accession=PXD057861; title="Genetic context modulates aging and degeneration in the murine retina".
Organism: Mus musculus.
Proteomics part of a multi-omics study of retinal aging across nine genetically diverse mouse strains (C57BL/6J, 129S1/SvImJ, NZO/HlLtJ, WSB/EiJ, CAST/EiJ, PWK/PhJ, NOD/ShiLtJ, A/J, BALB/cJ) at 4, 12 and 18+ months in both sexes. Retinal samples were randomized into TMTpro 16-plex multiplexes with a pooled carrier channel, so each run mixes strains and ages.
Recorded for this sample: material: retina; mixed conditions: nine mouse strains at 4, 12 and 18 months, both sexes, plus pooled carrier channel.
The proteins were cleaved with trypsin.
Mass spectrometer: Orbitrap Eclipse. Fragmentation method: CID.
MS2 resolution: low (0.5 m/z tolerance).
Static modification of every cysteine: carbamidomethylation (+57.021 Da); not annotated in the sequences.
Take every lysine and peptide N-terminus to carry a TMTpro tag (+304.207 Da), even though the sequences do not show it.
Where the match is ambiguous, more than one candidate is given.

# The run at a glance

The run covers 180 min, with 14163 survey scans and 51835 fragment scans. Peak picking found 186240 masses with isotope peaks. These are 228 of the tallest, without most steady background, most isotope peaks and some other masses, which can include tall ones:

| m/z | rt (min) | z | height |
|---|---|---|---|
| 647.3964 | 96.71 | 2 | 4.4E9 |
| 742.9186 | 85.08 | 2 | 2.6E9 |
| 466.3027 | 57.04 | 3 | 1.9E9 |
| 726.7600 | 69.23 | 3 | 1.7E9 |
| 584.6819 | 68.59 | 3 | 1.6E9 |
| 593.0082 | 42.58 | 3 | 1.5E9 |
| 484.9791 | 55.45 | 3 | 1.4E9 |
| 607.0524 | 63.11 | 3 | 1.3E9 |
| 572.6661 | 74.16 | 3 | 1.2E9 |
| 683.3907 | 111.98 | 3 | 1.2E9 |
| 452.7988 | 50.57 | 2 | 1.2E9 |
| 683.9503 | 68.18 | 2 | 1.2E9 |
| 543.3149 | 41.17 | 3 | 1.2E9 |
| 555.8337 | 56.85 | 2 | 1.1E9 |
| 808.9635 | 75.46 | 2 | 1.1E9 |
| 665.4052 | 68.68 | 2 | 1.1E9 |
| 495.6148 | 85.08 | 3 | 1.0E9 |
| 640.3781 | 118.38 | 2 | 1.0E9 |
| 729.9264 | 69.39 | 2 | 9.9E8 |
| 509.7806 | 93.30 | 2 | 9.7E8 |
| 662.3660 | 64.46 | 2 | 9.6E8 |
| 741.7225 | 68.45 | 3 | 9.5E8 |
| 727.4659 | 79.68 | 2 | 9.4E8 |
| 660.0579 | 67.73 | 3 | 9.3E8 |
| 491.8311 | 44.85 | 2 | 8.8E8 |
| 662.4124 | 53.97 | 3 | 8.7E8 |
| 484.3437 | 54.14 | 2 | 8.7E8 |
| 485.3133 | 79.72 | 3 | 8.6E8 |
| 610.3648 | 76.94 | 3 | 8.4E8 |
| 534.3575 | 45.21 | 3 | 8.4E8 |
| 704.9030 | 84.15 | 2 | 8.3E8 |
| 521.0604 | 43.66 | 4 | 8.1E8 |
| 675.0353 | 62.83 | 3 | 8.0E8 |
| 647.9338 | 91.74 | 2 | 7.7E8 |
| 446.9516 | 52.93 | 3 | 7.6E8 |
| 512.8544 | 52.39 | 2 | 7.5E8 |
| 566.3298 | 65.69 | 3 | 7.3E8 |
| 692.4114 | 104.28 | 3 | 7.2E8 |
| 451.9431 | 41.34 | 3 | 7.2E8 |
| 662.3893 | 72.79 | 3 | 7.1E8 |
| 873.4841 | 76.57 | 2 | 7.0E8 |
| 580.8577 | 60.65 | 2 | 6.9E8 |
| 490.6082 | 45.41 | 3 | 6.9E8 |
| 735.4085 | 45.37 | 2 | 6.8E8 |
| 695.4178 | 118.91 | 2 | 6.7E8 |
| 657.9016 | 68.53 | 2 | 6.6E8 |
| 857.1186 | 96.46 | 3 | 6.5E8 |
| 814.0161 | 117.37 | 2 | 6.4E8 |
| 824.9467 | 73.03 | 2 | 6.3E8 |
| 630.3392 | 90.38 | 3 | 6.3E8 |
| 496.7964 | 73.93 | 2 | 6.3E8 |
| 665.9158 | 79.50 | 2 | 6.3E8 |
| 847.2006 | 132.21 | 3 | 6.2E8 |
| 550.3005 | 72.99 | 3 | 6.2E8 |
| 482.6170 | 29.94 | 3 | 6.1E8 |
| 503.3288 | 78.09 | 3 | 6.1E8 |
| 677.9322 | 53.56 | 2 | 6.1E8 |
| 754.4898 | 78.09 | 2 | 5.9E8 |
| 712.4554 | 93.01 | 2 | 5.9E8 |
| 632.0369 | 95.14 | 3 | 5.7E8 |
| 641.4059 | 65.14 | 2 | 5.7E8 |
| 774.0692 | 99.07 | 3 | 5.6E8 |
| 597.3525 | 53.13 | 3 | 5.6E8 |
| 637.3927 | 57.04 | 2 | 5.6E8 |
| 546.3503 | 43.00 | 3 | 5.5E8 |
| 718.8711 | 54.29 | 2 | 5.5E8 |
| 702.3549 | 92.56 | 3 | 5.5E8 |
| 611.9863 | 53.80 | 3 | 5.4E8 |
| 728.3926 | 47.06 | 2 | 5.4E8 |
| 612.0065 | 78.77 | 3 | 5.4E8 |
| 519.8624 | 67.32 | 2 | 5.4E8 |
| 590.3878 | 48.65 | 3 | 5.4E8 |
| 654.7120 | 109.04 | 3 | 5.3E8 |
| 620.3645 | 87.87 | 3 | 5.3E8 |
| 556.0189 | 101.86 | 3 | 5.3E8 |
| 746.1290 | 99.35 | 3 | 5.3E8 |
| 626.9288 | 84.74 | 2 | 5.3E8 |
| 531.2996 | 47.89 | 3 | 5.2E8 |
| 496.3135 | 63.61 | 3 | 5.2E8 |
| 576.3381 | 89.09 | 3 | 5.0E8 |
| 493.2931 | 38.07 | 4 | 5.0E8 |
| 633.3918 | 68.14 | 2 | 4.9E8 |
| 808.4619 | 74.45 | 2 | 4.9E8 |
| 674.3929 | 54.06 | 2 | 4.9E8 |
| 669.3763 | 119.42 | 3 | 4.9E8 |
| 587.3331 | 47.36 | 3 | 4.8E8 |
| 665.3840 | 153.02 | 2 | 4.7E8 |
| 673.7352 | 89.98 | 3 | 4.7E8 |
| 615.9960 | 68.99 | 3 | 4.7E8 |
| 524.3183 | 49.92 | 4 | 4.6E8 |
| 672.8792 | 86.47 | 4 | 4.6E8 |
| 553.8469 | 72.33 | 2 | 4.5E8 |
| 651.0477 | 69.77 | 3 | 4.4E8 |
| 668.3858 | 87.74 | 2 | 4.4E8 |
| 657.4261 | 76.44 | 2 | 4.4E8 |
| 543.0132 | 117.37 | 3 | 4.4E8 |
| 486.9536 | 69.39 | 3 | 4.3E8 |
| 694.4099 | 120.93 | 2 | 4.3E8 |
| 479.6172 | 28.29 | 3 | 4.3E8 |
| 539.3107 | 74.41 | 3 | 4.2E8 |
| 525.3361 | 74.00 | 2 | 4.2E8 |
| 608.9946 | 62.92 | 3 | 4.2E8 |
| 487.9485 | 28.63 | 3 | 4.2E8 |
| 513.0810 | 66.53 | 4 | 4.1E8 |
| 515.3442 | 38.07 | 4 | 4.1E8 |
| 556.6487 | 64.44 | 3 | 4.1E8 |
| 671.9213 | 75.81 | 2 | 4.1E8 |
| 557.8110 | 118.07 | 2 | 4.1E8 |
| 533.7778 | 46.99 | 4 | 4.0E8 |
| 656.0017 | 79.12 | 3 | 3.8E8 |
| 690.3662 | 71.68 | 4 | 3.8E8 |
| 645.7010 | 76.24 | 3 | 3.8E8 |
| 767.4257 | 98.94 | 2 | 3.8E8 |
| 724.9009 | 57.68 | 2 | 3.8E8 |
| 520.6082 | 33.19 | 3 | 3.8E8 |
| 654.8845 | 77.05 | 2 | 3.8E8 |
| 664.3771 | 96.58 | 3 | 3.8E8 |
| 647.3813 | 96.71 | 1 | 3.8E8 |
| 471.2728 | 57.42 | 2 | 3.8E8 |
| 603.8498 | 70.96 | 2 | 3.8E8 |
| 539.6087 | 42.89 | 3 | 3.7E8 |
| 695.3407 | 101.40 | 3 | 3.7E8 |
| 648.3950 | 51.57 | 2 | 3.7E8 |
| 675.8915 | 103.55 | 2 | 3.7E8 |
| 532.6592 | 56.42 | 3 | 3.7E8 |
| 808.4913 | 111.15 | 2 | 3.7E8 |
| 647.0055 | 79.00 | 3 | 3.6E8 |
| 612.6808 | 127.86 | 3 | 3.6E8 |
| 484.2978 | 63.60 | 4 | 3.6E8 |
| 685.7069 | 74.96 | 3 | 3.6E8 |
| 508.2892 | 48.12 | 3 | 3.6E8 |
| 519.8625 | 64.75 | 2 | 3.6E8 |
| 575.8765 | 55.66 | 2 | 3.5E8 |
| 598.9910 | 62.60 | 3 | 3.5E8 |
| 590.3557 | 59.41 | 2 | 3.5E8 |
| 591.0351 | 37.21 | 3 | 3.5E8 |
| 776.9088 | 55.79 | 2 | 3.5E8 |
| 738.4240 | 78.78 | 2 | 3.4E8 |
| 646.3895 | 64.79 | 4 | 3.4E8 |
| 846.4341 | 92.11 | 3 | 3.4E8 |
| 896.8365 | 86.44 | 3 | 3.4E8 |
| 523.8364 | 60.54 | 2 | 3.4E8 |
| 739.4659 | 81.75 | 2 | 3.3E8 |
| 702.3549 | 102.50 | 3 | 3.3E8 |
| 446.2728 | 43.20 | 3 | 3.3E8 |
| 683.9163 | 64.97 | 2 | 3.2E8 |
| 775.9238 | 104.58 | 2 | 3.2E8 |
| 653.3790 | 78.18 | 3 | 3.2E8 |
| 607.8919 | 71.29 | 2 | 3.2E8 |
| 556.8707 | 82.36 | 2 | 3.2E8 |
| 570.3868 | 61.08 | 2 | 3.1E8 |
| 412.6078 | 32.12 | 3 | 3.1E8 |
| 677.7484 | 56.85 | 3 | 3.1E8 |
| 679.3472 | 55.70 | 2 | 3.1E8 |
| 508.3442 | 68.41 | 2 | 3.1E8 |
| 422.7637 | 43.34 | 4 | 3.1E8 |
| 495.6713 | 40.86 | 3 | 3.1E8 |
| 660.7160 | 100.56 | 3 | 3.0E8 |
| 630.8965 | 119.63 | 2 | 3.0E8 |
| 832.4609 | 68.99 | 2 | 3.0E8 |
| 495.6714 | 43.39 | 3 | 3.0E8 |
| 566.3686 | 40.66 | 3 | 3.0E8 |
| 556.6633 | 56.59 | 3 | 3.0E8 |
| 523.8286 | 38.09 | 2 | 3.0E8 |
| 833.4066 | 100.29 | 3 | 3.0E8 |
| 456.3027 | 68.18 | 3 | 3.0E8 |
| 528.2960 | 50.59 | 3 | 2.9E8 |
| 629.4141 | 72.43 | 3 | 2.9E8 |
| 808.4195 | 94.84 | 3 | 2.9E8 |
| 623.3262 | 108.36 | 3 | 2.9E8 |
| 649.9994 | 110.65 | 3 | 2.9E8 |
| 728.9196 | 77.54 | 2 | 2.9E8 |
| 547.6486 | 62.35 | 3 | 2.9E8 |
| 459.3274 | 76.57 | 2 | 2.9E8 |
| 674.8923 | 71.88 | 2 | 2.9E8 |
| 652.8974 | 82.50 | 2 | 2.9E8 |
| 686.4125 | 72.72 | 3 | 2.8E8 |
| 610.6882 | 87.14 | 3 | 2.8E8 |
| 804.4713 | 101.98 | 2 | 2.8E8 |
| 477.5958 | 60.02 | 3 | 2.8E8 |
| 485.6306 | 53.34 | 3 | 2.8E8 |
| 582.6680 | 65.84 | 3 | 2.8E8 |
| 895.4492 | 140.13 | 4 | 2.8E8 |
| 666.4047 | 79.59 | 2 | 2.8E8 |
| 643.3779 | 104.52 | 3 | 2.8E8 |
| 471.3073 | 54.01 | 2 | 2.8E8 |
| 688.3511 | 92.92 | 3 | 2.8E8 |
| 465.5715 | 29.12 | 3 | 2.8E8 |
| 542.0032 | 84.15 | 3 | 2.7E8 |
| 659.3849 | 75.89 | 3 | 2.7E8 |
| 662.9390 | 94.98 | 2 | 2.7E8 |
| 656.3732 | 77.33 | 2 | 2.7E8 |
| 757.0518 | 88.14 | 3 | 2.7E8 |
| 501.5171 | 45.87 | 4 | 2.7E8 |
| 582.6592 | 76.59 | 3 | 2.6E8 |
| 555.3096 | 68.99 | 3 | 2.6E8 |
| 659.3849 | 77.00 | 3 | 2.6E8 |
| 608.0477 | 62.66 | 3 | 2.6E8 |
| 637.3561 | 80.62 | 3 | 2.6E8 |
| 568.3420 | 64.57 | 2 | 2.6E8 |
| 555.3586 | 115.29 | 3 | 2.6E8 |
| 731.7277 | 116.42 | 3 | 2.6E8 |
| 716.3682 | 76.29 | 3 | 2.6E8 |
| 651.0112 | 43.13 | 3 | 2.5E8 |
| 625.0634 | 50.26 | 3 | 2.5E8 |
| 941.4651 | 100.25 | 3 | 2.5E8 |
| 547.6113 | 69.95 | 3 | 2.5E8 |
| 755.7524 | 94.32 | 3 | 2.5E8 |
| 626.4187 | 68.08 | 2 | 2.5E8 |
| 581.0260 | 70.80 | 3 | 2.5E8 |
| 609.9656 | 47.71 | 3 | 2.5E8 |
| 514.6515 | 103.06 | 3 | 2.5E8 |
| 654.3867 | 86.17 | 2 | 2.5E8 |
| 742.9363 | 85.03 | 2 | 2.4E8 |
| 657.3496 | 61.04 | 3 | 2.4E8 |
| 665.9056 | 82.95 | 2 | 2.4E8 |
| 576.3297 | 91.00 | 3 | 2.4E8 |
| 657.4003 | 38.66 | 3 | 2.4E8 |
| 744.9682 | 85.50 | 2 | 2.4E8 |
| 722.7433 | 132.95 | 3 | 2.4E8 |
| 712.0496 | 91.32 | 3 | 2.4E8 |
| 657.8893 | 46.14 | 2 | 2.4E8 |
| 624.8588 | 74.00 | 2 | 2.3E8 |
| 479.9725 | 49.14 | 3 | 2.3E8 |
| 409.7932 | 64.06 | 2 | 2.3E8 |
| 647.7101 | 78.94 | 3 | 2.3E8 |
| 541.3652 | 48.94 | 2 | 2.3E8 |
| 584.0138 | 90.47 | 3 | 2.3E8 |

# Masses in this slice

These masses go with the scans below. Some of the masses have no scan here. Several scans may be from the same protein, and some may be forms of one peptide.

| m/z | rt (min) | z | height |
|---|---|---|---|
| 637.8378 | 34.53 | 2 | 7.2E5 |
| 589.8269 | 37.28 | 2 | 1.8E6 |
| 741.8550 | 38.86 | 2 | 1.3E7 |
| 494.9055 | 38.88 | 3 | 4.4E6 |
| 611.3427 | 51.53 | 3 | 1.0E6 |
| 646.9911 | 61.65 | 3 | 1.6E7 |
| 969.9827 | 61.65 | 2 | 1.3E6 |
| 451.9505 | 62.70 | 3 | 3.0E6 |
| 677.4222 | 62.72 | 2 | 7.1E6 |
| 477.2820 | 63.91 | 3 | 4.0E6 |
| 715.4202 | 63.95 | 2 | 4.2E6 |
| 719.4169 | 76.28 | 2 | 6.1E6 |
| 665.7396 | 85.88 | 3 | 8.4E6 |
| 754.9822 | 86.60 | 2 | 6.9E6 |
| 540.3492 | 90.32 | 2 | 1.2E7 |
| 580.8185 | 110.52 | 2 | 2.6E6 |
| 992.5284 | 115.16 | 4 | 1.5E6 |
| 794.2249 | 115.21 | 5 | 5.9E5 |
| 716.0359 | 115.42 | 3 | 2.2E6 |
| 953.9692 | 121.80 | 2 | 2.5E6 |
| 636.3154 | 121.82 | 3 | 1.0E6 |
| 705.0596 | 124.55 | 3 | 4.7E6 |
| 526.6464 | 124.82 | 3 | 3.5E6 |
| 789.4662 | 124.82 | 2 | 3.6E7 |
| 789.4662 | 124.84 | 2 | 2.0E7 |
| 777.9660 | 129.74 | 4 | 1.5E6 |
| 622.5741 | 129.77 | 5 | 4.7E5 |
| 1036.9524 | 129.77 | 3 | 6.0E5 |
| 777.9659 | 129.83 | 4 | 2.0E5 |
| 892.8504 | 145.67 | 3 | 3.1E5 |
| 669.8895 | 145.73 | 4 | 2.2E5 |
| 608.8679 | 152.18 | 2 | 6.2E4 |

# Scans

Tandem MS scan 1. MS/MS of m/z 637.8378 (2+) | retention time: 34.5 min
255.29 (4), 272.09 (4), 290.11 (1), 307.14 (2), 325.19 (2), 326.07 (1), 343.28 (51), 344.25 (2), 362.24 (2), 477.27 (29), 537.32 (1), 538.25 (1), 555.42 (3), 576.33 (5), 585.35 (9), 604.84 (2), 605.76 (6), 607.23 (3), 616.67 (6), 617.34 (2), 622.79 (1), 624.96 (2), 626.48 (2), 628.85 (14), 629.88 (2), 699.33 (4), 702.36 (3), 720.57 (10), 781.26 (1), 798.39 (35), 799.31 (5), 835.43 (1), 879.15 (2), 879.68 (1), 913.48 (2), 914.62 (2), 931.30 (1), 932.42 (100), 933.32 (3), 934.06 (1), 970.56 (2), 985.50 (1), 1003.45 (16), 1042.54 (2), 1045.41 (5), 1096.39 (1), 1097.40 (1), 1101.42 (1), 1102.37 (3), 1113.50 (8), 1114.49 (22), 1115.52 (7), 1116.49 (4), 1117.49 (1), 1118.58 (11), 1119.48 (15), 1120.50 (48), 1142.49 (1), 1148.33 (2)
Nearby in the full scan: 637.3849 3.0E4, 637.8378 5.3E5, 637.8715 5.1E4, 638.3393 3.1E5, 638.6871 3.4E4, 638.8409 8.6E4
Best hit: GDVGSPDAPR [confident, 99%]
Explained peaks: y2-NH3 (255.29) | y2 (272.09) | y3 (343.28) | b2 (477.27) | y5 (555.42) | b3 (576.33) | parent-H2O^2 (628.85) | y7 (699.33) | b5-H2O (702.36) | b5 (720.57) | y8 (798.39) | y8+i (799.31) | b7 (932.42) | b7+i (933.32) | b8 (1003.45)

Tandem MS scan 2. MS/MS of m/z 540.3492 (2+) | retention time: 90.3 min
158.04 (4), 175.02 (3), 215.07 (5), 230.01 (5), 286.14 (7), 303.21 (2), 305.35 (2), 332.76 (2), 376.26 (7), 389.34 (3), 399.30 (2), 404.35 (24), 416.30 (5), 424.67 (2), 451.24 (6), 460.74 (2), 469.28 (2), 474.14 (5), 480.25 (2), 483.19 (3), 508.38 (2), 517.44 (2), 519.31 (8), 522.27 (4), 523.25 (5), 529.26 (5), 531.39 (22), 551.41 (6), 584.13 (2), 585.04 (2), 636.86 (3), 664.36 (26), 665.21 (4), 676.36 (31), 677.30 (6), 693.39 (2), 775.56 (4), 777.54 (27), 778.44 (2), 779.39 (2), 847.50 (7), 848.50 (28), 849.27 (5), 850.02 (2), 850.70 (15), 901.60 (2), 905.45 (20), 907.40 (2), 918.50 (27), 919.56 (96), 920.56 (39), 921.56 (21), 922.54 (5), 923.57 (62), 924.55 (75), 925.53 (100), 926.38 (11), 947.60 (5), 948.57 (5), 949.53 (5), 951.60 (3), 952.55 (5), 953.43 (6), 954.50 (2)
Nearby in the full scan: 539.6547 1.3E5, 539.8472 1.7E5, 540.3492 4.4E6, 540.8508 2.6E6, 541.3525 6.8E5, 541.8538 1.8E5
Best hit: VFLLAGR [confident, 99%]
Explained peaks: y1-NH3 (158.04) | y1 (175.02) | y2-NH3 (215.07) | y3-NH3 (286.14) | y3 (303.21) | a1 (376.26) | b1 (404.35) | y4 (416.30) | a2 (523.25) | y5 (529.26) | parent-H2O^2 (531.39) | b2 (551.41) | b3 (664.36) | b3+i (665.21) | y6 (676.36) | y6+i (677.30) | b4 (777.54) | b4+i (778.44) | b5 (848.50) | b6 (905.45)

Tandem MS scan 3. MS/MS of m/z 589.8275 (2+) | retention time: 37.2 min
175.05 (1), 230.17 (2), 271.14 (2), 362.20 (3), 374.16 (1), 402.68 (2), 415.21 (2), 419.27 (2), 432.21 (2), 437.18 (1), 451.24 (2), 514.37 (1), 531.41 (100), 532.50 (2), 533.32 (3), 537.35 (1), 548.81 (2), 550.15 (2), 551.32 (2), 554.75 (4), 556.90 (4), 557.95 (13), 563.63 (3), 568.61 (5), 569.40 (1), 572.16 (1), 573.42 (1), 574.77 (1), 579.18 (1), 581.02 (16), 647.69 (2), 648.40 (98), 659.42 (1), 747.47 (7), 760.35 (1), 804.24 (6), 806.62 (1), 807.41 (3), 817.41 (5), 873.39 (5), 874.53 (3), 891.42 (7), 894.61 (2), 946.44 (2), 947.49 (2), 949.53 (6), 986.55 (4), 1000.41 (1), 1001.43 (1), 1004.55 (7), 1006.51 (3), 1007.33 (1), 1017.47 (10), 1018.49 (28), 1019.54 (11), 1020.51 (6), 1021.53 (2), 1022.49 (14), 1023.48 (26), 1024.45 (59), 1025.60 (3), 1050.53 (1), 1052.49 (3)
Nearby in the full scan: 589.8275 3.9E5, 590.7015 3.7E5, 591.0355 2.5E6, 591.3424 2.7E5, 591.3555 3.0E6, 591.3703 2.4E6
Best hit: GGGGDVGSLR [confident, 99%]
Explained peaks: b1 (362.20) | y5 (531.41) | y5+i (532.50) | b4 (533.32) | parent-H2O^2 (581.02) | b5 (648.40) | b6 (747.47) | y9 (817.41) | b8-H2O (873.39) | b8-H2O+i (874.53) | b8 (891.42) | b9-H2O (986.55) | b9 (1004.55)

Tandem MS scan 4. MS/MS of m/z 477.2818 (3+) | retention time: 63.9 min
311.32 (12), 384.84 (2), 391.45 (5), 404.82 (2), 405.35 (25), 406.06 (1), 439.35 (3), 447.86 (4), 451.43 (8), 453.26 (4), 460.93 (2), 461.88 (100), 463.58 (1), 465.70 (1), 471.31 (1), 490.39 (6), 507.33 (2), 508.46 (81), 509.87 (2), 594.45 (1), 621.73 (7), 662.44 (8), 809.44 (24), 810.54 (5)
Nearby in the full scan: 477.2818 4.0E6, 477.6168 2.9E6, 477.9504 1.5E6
Best hit: GGENFIGK [confident, 99%]
Explained peaks: y3^2 (311.32) | a2 (391.45) | b5^2 (405.35) | y1 (451.43) | b6^2 (461.88) | y2 (508.46) | b4 (662.44) | b5 (809.44) | b5+i (810.54)

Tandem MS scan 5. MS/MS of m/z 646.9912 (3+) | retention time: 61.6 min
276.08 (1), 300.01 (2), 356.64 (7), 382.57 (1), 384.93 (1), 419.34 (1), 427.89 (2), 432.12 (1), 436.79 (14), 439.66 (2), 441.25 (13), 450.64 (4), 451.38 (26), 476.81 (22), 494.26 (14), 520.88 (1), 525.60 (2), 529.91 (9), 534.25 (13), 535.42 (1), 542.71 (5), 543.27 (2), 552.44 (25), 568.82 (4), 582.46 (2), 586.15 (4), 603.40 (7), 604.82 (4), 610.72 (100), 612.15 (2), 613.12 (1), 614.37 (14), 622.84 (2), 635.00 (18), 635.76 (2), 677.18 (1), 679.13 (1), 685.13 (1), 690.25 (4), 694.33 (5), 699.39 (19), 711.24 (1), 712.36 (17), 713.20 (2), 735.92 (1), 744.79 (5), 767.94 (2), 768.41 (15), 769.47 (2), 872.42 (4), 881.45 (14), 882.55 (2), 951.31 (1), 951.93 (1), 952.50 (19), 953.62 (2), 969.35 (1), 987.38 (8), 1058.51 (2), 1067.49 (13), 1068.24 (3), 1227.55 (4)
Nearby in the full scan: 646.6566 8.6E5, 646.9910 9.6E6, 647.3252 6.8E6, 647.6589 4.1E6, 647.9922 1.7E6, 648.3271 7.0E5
Best hit: NYGELADCCTK [confident, 99%]
Explained peaks: y3^2 (356.64) | y4^2 (436.79) | b5^2 (441.25) | y1 (451.38) | b6^2 (476.81) | y5^2 (494.26) | y6^2 (529.91) | b7^2 or y2-H2O (534.25) | y2 (552.44) | b2 (582.46) | y7^2 (586.15) | b8^2 (614.37) | y3 (712.36) | y3+i (713.20) | b10^2 (744.79) | b4 (768.41) | b4+i (769.47) | y4 (872.42) | b5 (881.45) | b5+i (882.55) | b6 (952.50) | b6+i (953.62) | y5 (987.38) | y6 (1058.51) | b7 (1067.49) | b8 (1227.55)

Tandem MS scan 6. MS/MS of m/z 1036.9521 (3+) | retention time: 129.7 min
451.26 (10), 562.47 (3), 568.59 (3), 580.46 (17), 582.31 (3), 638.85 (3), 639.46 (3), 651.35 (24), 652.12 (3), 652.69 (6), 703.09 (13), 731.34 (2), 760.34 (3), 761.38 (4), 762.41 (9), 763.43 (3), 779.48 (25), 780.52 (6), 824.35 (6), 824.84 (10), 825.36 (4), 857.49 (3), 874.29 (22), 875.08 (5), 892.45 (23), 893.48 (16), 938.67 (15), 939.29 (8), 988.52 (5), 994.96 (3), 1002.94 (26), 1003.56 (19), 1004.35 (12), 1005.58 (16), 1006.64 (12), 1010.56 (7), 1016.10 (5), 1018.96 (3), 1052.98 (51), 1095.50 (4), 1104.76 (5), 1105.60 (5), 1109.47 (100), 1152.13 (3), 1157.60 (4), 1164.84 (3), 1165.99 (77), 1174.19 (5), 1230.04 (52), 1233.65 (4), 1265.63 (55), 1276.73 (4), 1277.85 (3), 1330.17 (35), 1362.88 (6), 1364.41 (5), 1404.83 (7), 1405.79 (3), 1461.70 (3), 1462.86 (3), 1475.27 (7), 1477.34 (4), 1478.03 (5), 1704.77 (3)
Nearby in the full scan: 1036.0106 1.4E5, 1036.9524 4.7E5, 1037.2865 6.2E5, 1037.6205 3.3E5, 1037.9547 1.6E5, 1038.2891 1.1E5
Best hit: KLEALLQGGEVEEVILQAEK [confident, 99%]
Explained peaks: y1 (451.26) | y2 (580.46) | b5^2 (582.31) | b6^2 (638.85) | y3 (651.35) | b7^2 (703.09) | y4-H2O (761.38) | y4-NH3 (762.41) | y4-NH3+i (763.43) | y4 (779.48) | y4+i (780.52) | y12^2 or b10^2 (824.84) | b11^2 (874.29) | y5 (892.45) | y5+i (893.48) | b12^2 (938.67) | y6-NH3 (988.52) | b13^2 (1002.94) | y6 (1005.58) | y6+i (1006.64) | b14^2 (1052.98) | y7 (1104.76) | b15^2 (1109.47) | b16^2 (1165.99) | b17^2 (1230.04) | y8 (1233.65) | b18^2 (1265.63) | b6 (1276.73) | b6+i (1277.85) | b19^2 (1330.17) | b7 (1404.83) | b7+i (1405.79) | y13 (1704.77)

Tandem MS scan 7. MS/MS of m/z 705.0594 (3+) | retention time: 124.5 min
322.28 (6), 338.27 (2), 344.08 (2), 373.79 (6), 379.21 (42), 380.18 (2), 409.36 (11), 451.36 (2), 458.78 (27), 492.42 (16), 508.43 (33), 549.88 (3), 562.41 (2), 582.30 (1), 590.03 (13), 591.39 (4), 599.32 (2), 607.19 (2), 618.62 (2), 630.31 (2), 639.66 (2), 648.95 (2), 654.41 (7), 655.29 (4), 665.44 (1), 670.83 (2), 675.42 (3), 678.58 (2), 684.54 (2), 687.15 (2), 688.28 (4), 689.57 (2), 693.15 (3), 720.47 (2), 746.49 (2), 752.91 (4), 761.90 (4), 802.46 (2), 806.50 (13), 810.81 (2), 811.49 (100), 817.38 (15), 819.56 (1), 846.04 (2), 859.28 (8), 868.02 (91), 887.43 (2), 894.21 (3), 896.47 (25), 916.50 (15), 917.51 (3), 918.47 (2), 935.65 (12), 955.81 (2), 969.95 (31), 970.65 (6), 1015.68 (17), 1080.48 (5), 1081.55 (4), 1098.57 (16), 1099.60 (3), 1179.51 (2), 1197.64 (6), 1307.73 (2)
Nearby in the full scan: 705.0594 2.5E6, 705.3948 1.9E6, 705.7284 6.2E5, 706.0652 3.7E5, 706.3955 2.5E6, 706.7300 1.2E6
Best hit: QELAAVVYETNVLGFR [confident, 99%]
Explained peaks: y2 (322.28) | y3 (379.21) | y3+i (380.18) | b5^2 (409.36) | b6^2 (458.78) | y4 (492.42) | b7^2 (508.43) | y9^2 (549.88) | b2 (562.41) | b8^2 (590.03) | y5 (591.39) | y10^2 (599.32) | b9^2 (654.41) | b3 (675.42) | b4 (746.49) | b11-H2O^2 (752.91) | b11^2 (761.90) | y7 (806.50) | b12^2 (811.49) | b5 (817.38) | b13-H2O^2 (859.28) | b13^2 (868.02) | b14^2 (896.47) | b6 (916.50) | y8 (935.65) | b15^2 (969.95) | b7 (1015.68) | y9 (1098.57) | y9+i (1099.60) | y10 (1197.64) | b9 (1307.73)

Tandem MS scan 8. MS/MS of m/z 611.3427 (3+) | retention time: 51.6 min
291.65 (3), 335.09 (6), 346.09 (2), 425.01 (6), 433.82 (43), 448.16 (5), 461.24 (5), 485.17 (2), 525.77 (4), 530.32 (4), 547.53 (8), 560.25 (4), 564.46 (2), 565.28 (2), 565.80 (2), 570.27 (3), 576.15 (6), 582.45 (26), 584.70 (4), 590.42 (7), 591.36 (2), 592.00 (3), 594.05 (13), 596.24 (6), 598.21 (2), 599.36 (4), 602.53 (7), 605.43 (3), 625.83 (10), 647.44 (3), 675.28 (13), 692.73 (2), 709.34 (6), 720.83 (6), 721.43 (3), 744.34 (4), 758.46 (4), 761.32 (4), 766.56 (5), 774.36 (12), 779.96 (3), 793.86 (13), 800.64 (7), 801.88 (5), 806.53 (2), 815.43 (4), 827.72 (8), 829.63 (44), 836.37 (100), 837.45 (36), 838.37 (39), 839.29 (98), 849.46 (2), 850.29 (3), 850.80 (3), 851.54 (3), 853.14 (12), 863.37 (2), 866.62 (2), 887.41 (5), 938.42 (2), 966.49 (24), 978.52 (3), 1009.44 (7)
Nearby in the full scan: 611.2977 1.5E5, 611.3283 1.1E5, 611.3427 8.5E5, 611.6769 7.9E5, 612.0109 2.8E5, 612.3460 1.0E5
Best hit: SFGLGAEQRPPAAAR [confident, 99%]
Explained peaks: y8^2 (433.82) | y5 (485.17) | b8^2 (547.53) | y6 (582.45) | b3 (596.24) | b9^2 (625.83) | y13^2 (647.44) | b4 (709.34) | b5 (766.56) | b13^2 (793.86) | b14^2 (829.63) | y8 (866.62) | b7 (966.49)

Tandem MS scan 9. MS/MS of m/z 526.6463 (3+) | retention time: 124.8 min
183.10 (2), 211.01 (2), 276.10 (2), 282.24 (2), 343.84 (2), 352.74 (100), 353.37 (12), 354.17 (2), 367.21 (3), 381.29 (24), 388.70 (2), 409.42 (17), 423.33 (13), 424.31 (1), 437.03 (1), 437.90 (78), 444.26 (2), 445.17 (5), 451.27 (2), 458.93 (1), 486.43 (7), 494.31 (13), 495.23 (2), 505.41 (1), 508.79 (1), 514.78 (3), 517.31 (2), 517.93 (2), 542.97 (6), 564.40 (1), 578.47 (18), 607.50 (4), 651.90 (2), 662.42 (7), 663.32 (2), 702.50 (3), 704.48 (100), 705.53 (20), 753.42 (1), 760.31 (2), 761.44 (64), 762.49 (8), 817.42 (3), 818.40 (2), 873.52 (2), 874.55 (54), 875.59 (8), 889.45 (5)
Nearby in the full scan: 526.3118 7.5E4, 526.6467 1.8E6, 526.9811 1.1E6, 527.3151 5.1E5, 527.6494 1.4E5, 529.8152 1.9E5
Best hit: LEDVLPLAFTR [confident, 99%]
Explained peaks: y2 (276.10) | y6^2 (352.74) | b4^2 (381.29) | y7^2 (409.42) | y3 (423.33) | y3+i (424.31) | b5^2 (437.90) | b6^2 (486.43) | y4 (494.31) | y4+i (495.23) | b7^2 (542.97) | b8^2 (578.47) | y5 (607.50) | b9^2 (651.90) | b3 (662.42) | b3+i (663.32) | b10^2 (702.50) | y6 (704.48) | y6+i (705.53) | b4 (761.44) | b4+i (762.49) | y7 (817.42) | b5 (874.55) | b5+i (875.59)

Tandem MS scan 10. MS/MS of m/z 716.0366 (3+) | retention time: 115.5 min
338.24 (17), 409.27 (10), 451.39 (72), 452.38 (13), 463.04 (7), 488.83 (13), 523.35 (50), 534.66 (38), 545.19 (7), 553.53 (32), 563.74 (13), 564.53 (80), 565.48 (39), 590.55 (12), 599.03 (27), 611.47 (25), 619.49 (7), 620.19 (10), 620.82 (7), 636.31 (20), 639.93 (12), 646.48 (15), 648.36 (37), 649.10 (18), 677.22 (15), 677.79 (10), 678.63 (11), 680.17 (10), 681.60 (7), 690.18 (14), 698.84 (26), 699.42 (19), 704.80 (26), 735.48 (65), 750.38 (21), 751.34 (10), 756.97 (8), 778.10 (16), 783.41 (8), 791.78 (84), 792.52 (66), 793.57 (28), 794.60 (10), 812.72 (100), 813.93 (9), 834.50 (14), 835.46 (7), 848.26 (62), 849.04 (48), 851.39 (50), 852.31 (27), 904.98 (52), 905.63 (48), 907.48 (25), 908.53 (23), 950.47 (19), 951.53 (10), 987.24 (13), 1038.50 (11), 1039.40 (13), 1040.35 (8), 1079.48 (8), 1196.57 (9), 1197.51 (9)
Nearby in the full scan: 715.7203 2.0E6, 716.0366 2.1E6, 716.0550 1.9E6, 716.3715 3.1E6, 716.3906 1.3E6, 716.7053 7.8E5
Best hit: LDLFNCEVTNLNAYR [confident, 99%]
Explained peaks: y2 (338.24) | y3 (409.27) | y4 (523.35) | b7^2 (599.03) | y10-H2O^2 (611.47) | y10^2 (620.19) | y5 (636.31) | b3 (646.48) | b8^2 (648.36) | y11^2 (677.22) | b9^2 (698.84) | y6 (750.38) | y6+i (751.34) | b11^2 (812.72) | y7 (851.39) | y7+i (852.31) | b13^2 (904.98) | b5 (907.48) | y8 (950.47) | y8+i (951.53) | y9 (1079.48) | b7 (1196.57)

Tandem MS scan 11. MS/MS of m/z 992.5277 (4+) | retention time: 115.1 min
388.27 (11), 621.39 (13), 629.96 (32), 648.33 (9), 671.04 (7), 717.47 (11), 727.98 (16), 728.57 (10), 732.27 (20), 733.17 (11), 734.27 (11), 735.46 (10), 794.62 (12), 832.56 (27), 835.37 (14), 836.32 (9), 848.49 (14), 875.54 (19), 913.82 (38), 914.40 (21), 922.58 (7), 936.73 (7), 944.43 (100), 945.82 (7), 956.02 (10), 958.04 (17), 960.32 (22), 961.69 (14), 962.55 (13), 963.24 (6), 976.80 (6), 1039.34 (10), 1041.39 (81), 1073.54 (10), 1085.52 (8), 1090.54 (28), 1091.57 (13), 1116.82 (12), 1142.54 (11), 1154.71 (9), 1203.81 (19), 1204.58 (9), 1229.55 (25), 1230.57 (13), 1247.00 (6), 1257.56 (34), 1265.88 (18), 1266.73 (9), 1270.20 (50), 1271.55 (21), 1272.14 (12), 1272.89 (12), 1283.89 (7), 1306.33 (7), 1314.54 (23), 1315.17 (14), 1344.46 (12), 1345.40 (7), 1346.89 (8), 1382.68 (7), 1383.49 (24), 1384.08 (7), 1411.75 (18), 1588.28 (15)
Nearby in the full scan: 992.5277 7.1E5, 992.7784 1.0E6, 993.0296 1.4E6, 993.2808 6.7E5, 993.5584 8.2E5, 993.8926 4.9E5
Best hit: TLESLIELHNKPPIWNEDSGSYTLNFQGR [confident, 99%]
Explained peaks: y5 (621.39) | b3 (648.33) | b9^2 (671.04) | b4-H2O or y6-NH3 (717.47) | b10^2 (727.98) | b14^3 (732.27) | y6 (734.27) | y14^2 (794.62) | y7 (835.37) | y7+i (836.32) | b5 (848.49) | b18^3 (913.82) | y16^2 (944.43) | b6 or b20^3 (961.69) | y18^2 or b13^2 (1041.39) | y9 (1085.52) | b7 (1090.54) | b7+i (1091.57) | y10 (1142.54) | b8 (1203.81) | y11 (1229.55) | y11+i (1230.57) | y19^2 (1257.56) | y20^2 (1314.54) | y12 (1344.46) | y12+i (1345.40) | y21^2 (1382.68)

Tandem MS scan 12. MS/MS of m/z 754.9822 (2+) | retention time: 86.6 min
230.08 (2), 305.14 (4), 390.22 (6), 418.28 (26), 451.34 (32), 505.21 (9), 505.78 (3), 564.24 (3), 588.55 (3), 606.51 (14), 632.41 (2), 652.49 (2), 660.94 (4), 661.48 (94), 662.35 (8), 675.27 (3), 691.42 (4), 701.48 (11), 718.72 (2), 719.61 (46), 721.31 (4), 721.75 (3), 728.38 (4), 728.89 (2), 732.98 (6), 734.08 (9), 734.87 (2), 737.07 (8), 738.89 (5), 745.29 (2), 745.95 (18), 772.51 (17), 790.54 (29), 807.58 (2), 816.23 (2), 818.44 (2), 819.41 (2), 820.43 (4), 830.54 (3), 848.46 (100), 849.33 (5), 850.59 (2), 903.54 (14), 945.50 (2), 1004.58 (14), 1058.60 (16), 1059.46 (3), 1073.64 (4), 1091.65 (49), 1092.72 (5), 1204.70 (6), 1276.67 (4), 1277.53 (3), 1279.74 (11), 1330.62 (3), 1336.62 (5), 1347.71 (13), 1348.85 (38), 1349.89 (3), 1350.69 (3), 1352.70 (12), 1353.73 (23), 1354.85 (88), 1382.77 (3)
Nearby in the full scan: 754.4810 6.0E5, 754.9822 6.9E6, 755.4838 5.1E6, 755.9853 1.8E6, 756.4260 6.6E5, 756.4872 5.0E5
Best hit: LSTIEPLK [leaning, 65%]; ISTLEPLK [doubtful, 30%]
Explained peaks under the best match: a1 (390.22) | b1 (418.28) | y1 (451.34) | b2 (505.21) | y2 (564.24) | b3 (606.51) | y3 (661.48) | y3+i (662.35) | a4 (691.42) | b4-H2O (701.48) | b4 (719.61) | parent-H2O^2 (745.95) | y4-H2O (772.51) | y4 (790.54) | a5 (820.43) | b5-H2O (830.54) | b5 (848.46) | b5+i (849.33) | y5 (903.54) | b6 (945.50) | y6 (1004.58) | b7 (1058.60) | b7+i (1059.46) | y7-H2O (1073.64) | y7 (1091.65) | y7+i (1092.72)

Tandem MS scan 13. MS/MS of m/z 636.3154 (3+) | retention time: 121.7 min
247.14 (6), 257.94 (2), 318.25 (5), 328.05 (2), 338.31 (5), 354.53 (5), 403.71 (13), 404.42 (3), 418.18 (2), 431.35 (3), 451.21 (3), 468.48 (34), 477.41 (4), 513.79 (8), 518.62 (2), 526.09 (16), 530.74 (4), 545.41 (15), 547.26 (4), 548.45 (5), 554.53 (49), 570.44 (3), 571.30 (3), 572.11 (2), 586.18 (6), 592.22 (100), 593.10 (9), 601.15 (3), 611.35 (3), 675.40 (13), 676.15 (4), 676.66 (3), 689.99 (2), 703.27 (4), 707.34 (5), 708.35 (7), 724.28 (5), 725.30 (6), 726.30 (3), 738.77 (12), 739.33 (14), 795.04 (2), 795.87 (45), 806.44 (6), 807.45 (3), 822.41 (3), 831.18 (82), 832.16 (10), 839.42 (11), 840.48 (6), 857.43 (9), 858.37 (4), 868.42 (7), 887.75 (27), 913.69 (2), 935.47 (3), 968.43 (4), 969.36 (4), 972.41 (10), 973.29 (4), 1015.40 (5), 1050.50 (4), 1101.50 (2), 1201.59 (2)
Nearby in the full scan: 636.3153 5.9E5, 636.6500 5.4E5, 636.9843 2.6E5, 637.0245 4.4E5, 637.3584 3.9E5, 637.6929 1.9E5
Best hit: LEQMEDPDDVIALD [fairly confident, 90%]
Explained peaks: y2 (247.14) | y3 (318.25) | b4^2 (403.71) | y4 (431.35) | b5^2 (468.48) | b2 (547.26) | b3 (675.40) | b10^2 (739.33) | b11^2 (795.87) | b4 (806.44) | b4+i (807.45) | b12^2 (831.18) | y8-H2O (839.42) | y8-H2O+i (840.48) | y8 (857.43) | y8+i (858.37) | b13^2 (887.75) | b5 (935.47) | y9 (972.41) | y9+i (973.29) | b6 (1050.50) | y10 (1101.50)

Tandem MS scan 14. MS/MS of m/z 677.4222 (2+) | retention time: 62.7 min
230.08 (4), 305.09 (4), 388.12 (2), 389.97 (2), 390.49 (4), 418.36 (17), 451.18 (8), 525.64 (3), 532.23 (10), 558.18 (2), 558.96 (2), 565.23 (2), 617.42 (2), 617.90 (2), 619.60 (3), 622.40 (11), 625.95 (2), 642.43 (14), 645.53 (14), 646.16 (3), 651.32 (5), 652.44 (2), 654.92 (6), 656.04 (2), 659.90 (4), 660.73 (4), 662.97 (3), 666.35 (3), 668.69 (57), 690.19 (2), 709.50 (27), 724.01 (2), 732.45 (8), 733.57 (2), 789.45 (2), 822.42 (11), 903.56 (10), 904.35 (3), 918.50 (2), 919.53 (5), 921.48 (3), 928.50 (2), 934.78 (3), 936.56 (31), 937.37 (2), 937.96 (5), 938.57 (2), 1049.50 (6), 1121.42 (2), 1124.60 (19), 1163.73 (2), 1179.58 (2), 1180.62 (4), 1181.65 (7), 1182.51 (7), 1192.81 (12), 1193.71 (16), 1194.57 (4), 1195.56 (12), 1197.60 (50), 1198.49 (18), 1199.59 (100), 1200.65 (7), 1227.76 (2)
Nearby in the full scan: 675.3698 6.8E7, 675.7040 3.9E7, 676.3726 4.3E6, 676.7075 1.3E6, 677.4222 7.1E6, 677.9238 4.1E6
Best hit: LNLSGNK [confident, 99%]
Explained peaks: a1 (390.49) | b1 (418.36) | y1 (451.18) | b2 (532.23) | y2 (565.23) | a3 (617.42) | y3 (622.40) | b3 (645.53) | parent-H2O^2 (668.69) | y4 (709.50) | b4 (732.45) | b4+i (733.57) | b5 (789.45) | y5 (822.42) | b6 (903.56) | y6-H2O (918.50) | y6-NH3 (919.53) | y6 (936.56) | y6+i (937.37)

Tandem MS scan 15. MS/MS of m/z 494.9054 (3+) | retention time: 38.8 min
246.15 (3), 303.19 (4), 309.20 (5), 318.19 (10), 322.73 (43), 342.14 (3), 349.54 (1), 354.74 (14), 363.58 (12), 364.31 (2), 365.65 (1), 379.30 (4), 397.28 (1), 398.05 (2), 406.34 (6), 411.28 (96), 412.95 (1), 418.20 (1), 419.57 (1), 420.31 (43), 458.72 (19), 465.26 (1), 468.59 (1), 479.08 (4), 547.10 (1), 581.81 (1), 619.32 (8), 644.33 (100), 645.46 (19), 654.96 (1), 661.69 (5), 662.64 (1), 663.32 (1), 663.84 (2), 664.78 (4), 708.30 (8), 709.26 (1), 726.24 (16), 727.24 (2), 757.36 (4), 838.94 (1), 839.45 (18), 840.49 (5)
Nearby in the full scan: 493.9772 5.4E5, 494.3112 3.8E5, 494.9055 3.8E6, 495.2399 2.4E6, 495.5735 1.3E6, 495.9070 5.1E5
Best hit: CCTLPEDQR [confident, 99%]
Explained peaks: y2 (303.19) | y5^2 (322.73) | b3^2 (363.58) | y6^2 (379.30) | b4-H2O^2 (411.28) | b4^2 (420.31) | y5 (644.33) | y5+i (645.46) | b3-H2O (708.30) | b3-H2O+i (709.26) | b3 (726.24) | b3+i (727.24) | y6 (757.36) | b4 (839.45) | b4+i (840.49)

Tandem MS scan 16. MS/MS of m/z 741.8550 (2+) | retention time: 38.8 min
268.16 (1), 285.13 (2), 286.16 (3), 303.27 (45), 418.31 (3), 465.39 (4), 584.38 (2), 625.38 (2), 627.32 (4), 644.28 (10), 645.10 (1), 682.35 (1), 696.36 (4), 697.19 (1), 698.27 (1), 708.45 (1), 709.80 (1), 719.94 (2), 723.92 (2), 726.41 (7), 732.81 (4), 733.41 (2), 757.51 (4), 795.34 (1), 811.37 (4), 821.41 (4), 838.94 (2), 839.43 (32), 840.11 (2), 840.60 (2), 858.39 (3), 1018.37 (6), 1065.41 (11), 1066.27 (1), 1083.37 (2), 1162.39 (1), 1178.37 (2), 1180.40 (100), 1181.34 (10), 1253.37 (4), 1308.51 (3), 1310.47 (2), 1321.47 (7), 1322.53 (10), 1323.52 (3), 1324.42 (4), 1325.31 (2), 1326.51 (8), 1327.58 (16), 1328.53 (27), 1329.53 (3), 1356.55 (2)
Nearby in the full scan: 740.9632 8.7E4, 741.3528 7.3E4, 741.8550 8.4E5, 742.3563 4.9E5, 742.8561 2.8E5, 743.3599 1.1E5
The same neutral mass as scan 15, in a different charge state and at about the same time. Recurring here: scan 15's b3, b4, y2, y5 and y6.
Best hit: CCTLPEDQR [confident, 99%]
Explained peaks: y2-NH3 (286.16) | y2 (303.27) | y3 (418.31) | b1 (465.39) | y5-NH3 (627.32) | y5 (644.28) | y5+i (645.10) | b3 (726.41) | parent-H2O^2 (732.81) | y6 (757.51) | a4 (811.37) | b4-H2O (821.41) | b4 (839.43) | y7 (858.39) | y8 (1018.37) | b6 (1065.41) | b6+i (1066.27) | b7 (1180.40) | b7+i (1181.34) | b8 (1308.51)

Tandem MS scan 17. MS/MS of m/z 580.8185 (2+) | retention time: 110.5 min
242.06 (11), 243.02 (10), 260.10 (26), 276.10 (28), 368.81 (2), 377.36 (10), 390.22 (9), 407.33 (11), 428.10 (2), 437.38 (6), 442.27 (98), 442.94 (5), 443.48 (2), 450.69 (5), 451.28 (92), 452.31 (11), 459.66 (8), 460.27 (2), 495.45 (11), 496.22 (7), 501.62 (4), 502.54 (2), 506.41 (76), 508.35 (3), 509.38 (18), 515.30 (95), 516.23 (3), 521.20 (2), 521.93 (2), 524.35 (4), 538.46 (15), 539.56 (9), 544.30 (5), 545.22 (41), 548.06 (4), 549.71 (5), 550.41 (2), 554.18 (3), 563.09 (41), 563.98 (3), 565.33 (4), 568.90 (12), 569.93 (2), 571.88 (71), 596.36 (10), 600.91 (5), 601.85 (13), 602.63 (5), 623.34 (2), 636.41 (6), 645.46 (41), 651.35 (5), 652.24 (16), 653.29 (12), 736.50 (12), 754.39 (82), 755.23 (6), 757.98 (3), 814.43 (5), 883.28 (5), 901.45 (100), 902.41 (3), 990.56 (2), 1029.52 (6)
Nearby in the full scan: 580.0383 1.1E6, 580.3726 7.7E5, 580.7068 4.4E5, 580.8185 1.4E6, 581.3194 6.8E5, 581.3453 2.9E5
Best hit: GFSGTFQL [confident, 99%]
Explained peaks: y2-H2O (242.06) | y2 (260.10) | y3-NH3 (390.22) | y3 (407.33) | y4 (508.35) | b2 (509.38) | y5 (565.33) | parent-H2O^2 (571.88) | b3 (596.36) | y6 (652.24) | b5 (754.39) | b5+i (755.23) | b6 (901.45) | b6+i (902.41) | b7 (1029.52)

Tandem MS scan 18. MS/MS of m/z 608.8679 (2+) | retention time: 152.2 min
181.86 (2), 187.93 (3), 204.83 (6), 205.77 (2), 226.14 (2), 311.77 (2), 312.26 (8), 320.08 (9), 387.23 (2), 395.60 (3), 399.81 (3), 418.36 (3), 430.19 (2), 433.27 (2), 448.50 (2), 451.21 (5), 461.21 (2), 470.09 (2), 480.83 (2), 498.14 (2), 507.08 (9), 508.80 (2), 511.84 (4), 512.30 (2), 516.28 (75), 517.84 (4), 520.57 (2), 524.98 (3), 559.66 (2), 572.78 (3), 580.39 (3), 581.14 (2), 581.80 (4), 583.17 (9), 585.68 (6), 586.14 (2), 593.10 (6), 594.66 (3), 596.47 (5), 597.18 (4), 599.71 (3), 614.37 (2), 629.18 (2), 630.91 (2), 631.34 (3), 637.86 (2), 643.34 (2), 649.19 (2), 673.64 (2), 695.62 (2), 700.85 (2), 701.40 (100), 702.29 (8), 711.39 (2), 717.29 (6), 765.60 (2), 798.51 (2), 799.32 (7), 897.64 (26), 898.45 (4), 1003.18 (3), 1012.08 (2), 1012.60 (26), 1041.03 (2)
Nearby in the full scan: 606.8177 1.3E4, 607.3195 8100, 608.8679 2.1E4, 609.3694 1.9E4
Best hit: LLGLPVDW [confident, 99%]
Explained peaks: y2 (320.08) | b1 (418.36) | y4 (516.28) | b4 (701.40) | b4+i (702.29) | b5 (798.51) | y7 (799.32) | b6 (897.64) | b6+i (898.45) | b7 (1012.60)

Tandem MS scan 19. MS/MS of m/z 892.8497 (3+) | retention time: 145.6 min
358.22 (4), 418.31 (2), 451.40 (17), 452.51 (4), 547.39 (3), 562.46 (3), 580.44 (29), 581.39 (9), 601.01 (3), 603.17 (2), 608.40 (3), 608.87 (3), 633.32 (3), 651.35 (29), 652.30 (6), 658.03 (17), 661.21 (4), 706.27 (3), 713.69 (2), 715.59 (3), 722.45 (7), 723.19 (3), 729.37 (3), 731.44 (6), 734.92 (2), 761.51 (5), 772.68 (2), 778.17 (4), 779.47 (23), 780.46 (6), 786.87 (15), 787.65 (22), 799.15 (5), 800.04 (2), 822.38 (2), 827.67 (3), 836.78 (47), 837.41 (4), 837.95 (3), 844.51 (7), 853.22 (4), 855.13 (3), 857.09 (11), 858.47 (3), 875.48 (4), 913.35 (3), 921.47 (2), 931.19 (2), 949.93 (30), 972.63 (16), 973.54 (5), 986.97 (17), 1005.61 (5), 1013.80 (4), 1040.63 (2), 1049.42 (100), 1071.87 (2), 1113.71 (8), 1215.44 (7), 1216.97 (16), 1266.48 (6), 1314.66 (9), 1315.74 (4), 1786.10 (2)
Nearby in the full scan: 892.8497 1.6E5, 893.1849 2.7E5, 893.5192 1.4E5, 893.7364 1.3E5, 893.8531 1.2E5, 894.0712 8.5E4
Against scan 6, this peptide measures about 432.31 Da lighter. The peaks in common include scan 6's y1, y2, y3, y4 and y6. Moved by the same mass, divided by the ion's charge: that scan's b6 to 844.51 (b5 here), b7 to 972.63 (b6 here), b11^2 to 658.03 (b10^2 here), b13^2 to 786.87 (b12^2 here), b14^2 to 836.78 (b13^2 here).
Best hit: LEALLQGGEVEEVILQAEK [confident, 99%]
Explained peaks: b1 (418.31) | y1 (451.40) | y1+i (452.51) | b2 (547.39) | y2 (580.44) | y2+i (581.39) | y3-H2O (633.32) | y3 (651.35) | y3+i (652.30) | b10^2 (658.03) | y4-H2O (761.51) | y4 (779.47) | y4+i (780.46) | b12^2 (786.87) | b13^2 (836.78) | b5 (844.51) | y13^2 (853.22) | y5-NH3 (875.48) | b15^2 (949.93) | b6 (972.63) | y6 (1005.61) | b16^2 (1013.80) | b17^2 (1049.42) | b18^2 (1113.71) | b10 (1314.66) | b10+i (1315.74)

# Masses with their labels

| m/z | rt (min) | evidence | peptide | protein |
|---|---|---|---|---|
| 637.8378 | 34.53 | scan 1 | GDVGSPDAPR | Tulp1 |
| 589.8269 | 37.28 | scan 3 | GGGGDVGSLR | Tulp1 |
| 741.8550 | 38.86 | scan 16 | CCTLPEDQR | Alb |
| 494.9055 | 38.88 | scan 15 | CCTLPEDQR | Alb |
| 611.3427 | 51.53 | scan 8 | SFGLGAEQRPPAAAR | Adnp |
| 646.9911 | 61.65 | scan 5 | NYGELADCCTK | Alb |
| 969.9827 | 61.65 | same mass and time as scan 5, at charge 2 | NYGELADCCTK | Alb |
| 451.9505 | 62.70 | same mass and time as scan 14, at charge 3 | LNLSGNK | Anp32a (or a close relative) |
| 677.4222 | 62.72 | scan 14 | LNLSGNK | Anp32a (or a close relative) |
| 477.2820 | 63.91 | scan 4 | GGENFIGK | Tulp1 |
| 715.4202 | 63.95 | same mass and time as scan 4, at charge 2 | GGENFIGK | Tulp1 |
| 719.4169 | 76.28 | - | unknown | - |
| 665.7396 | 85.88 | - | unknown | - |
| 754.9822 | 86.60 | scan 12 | LSTIEPLK (I or L uncertain) | Anp32a (or a close relative) |
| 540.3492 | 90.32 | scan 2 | VFLLAGR | Tulp1 (or a close relative) |
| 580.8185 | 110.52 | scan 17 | GFSGTFQL | Hp1bp3 |
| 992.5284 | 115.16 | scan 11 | TLESLIELHNKPPIWNEDSGSYTLNFQGR | Tulp1 |
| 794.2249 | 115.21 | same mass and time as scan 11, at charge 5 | TLESLIELHNKPPIWNEDSGSYTLNFQGR | Tulp1 |
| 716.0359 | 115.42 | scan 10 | LDLFNCEVTNLNAYR | Anp32a |
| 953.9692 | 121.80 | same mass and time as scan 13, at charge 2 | LEQMEDPDDVIALD | Uba2 |
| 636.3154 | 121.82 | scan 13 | LEQMEDPDDVIALD | Uba2 |
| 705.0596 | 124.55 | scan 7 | QELAAVVYETNVLGFR | Tulp1 |
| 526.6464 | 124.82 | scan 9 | LEDVLPLAFTR | Hp1bp3 |
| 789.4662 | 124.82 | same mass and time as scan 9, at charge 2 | LEDVLPLAFTR | Hp1bp3 |
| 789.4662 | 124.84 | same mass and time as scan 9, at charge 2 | LEDVLPLAFTR | Hp1bp3 |
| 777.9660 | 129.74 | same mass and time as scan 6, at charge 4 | KLEALLQGGEVEEVILQAEK | Ndufa5 |
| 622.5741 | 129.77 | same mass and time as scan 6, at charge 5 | KLEALLQGGEVEEVILQAEK | Ndufa5 |
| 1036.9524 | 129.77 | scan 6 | KLEALLQGGEVEEVILQAEK | Ndufa5 |
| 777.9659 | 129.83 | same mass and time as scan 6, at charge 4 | KLEALLQGGEVEEVILQAEK | Ndufa5 |
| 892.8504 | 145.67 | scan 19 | LEALLQGGEVEEVILQAEK | Ndufa5 |
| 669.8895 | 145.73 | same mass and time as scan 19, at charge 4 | LEALLQGGEVEEVILQAEK | Ndufa5 |
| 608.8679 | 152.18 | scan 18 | LLGLPVDW | Rdh11 |

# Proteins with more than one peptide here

- Scans 1, 2, 3, 4, 7 and 11: 6 peptides of Tubby-related protein 1 (Tulp1, Q9Z273). These scans cover residues 163-172, 335-341, 363-370, 392-417 and 455-483 of its 543 residues. 1 of the peptides could also come from a close relative.
- Scans 5, 15 and 16: 2 peptides of Albumin (Alb, P07724). These scans cover residues 107-117 and 461-469 of its 608 residues.
- Scans 6 and 19: 2 peptides of NADH dehydrogenase [ubiquinone] 1 alpha subcomplex subunit 5 (Ndufa5, Q9CPP6). These scans cover residues 67-86 of its 116 residues.
- Scans 9 and 17: 2 peptides of Heterochromatin protein 1-binding protein 3 (Hp1bp3, Q3TEA8). These scans cover residues 259-269 and 404-411 of its 554 residues.
- Scans 10, 12 and 14: 3 peptides of Acidic leucine-rich nuclear phosphoprotein 32 family member A (Anp32a, O35381). These scans cover residues 93-99, 103-110 and 118-132 of its 247 residues. 2 of the peptides could also come from a close relative.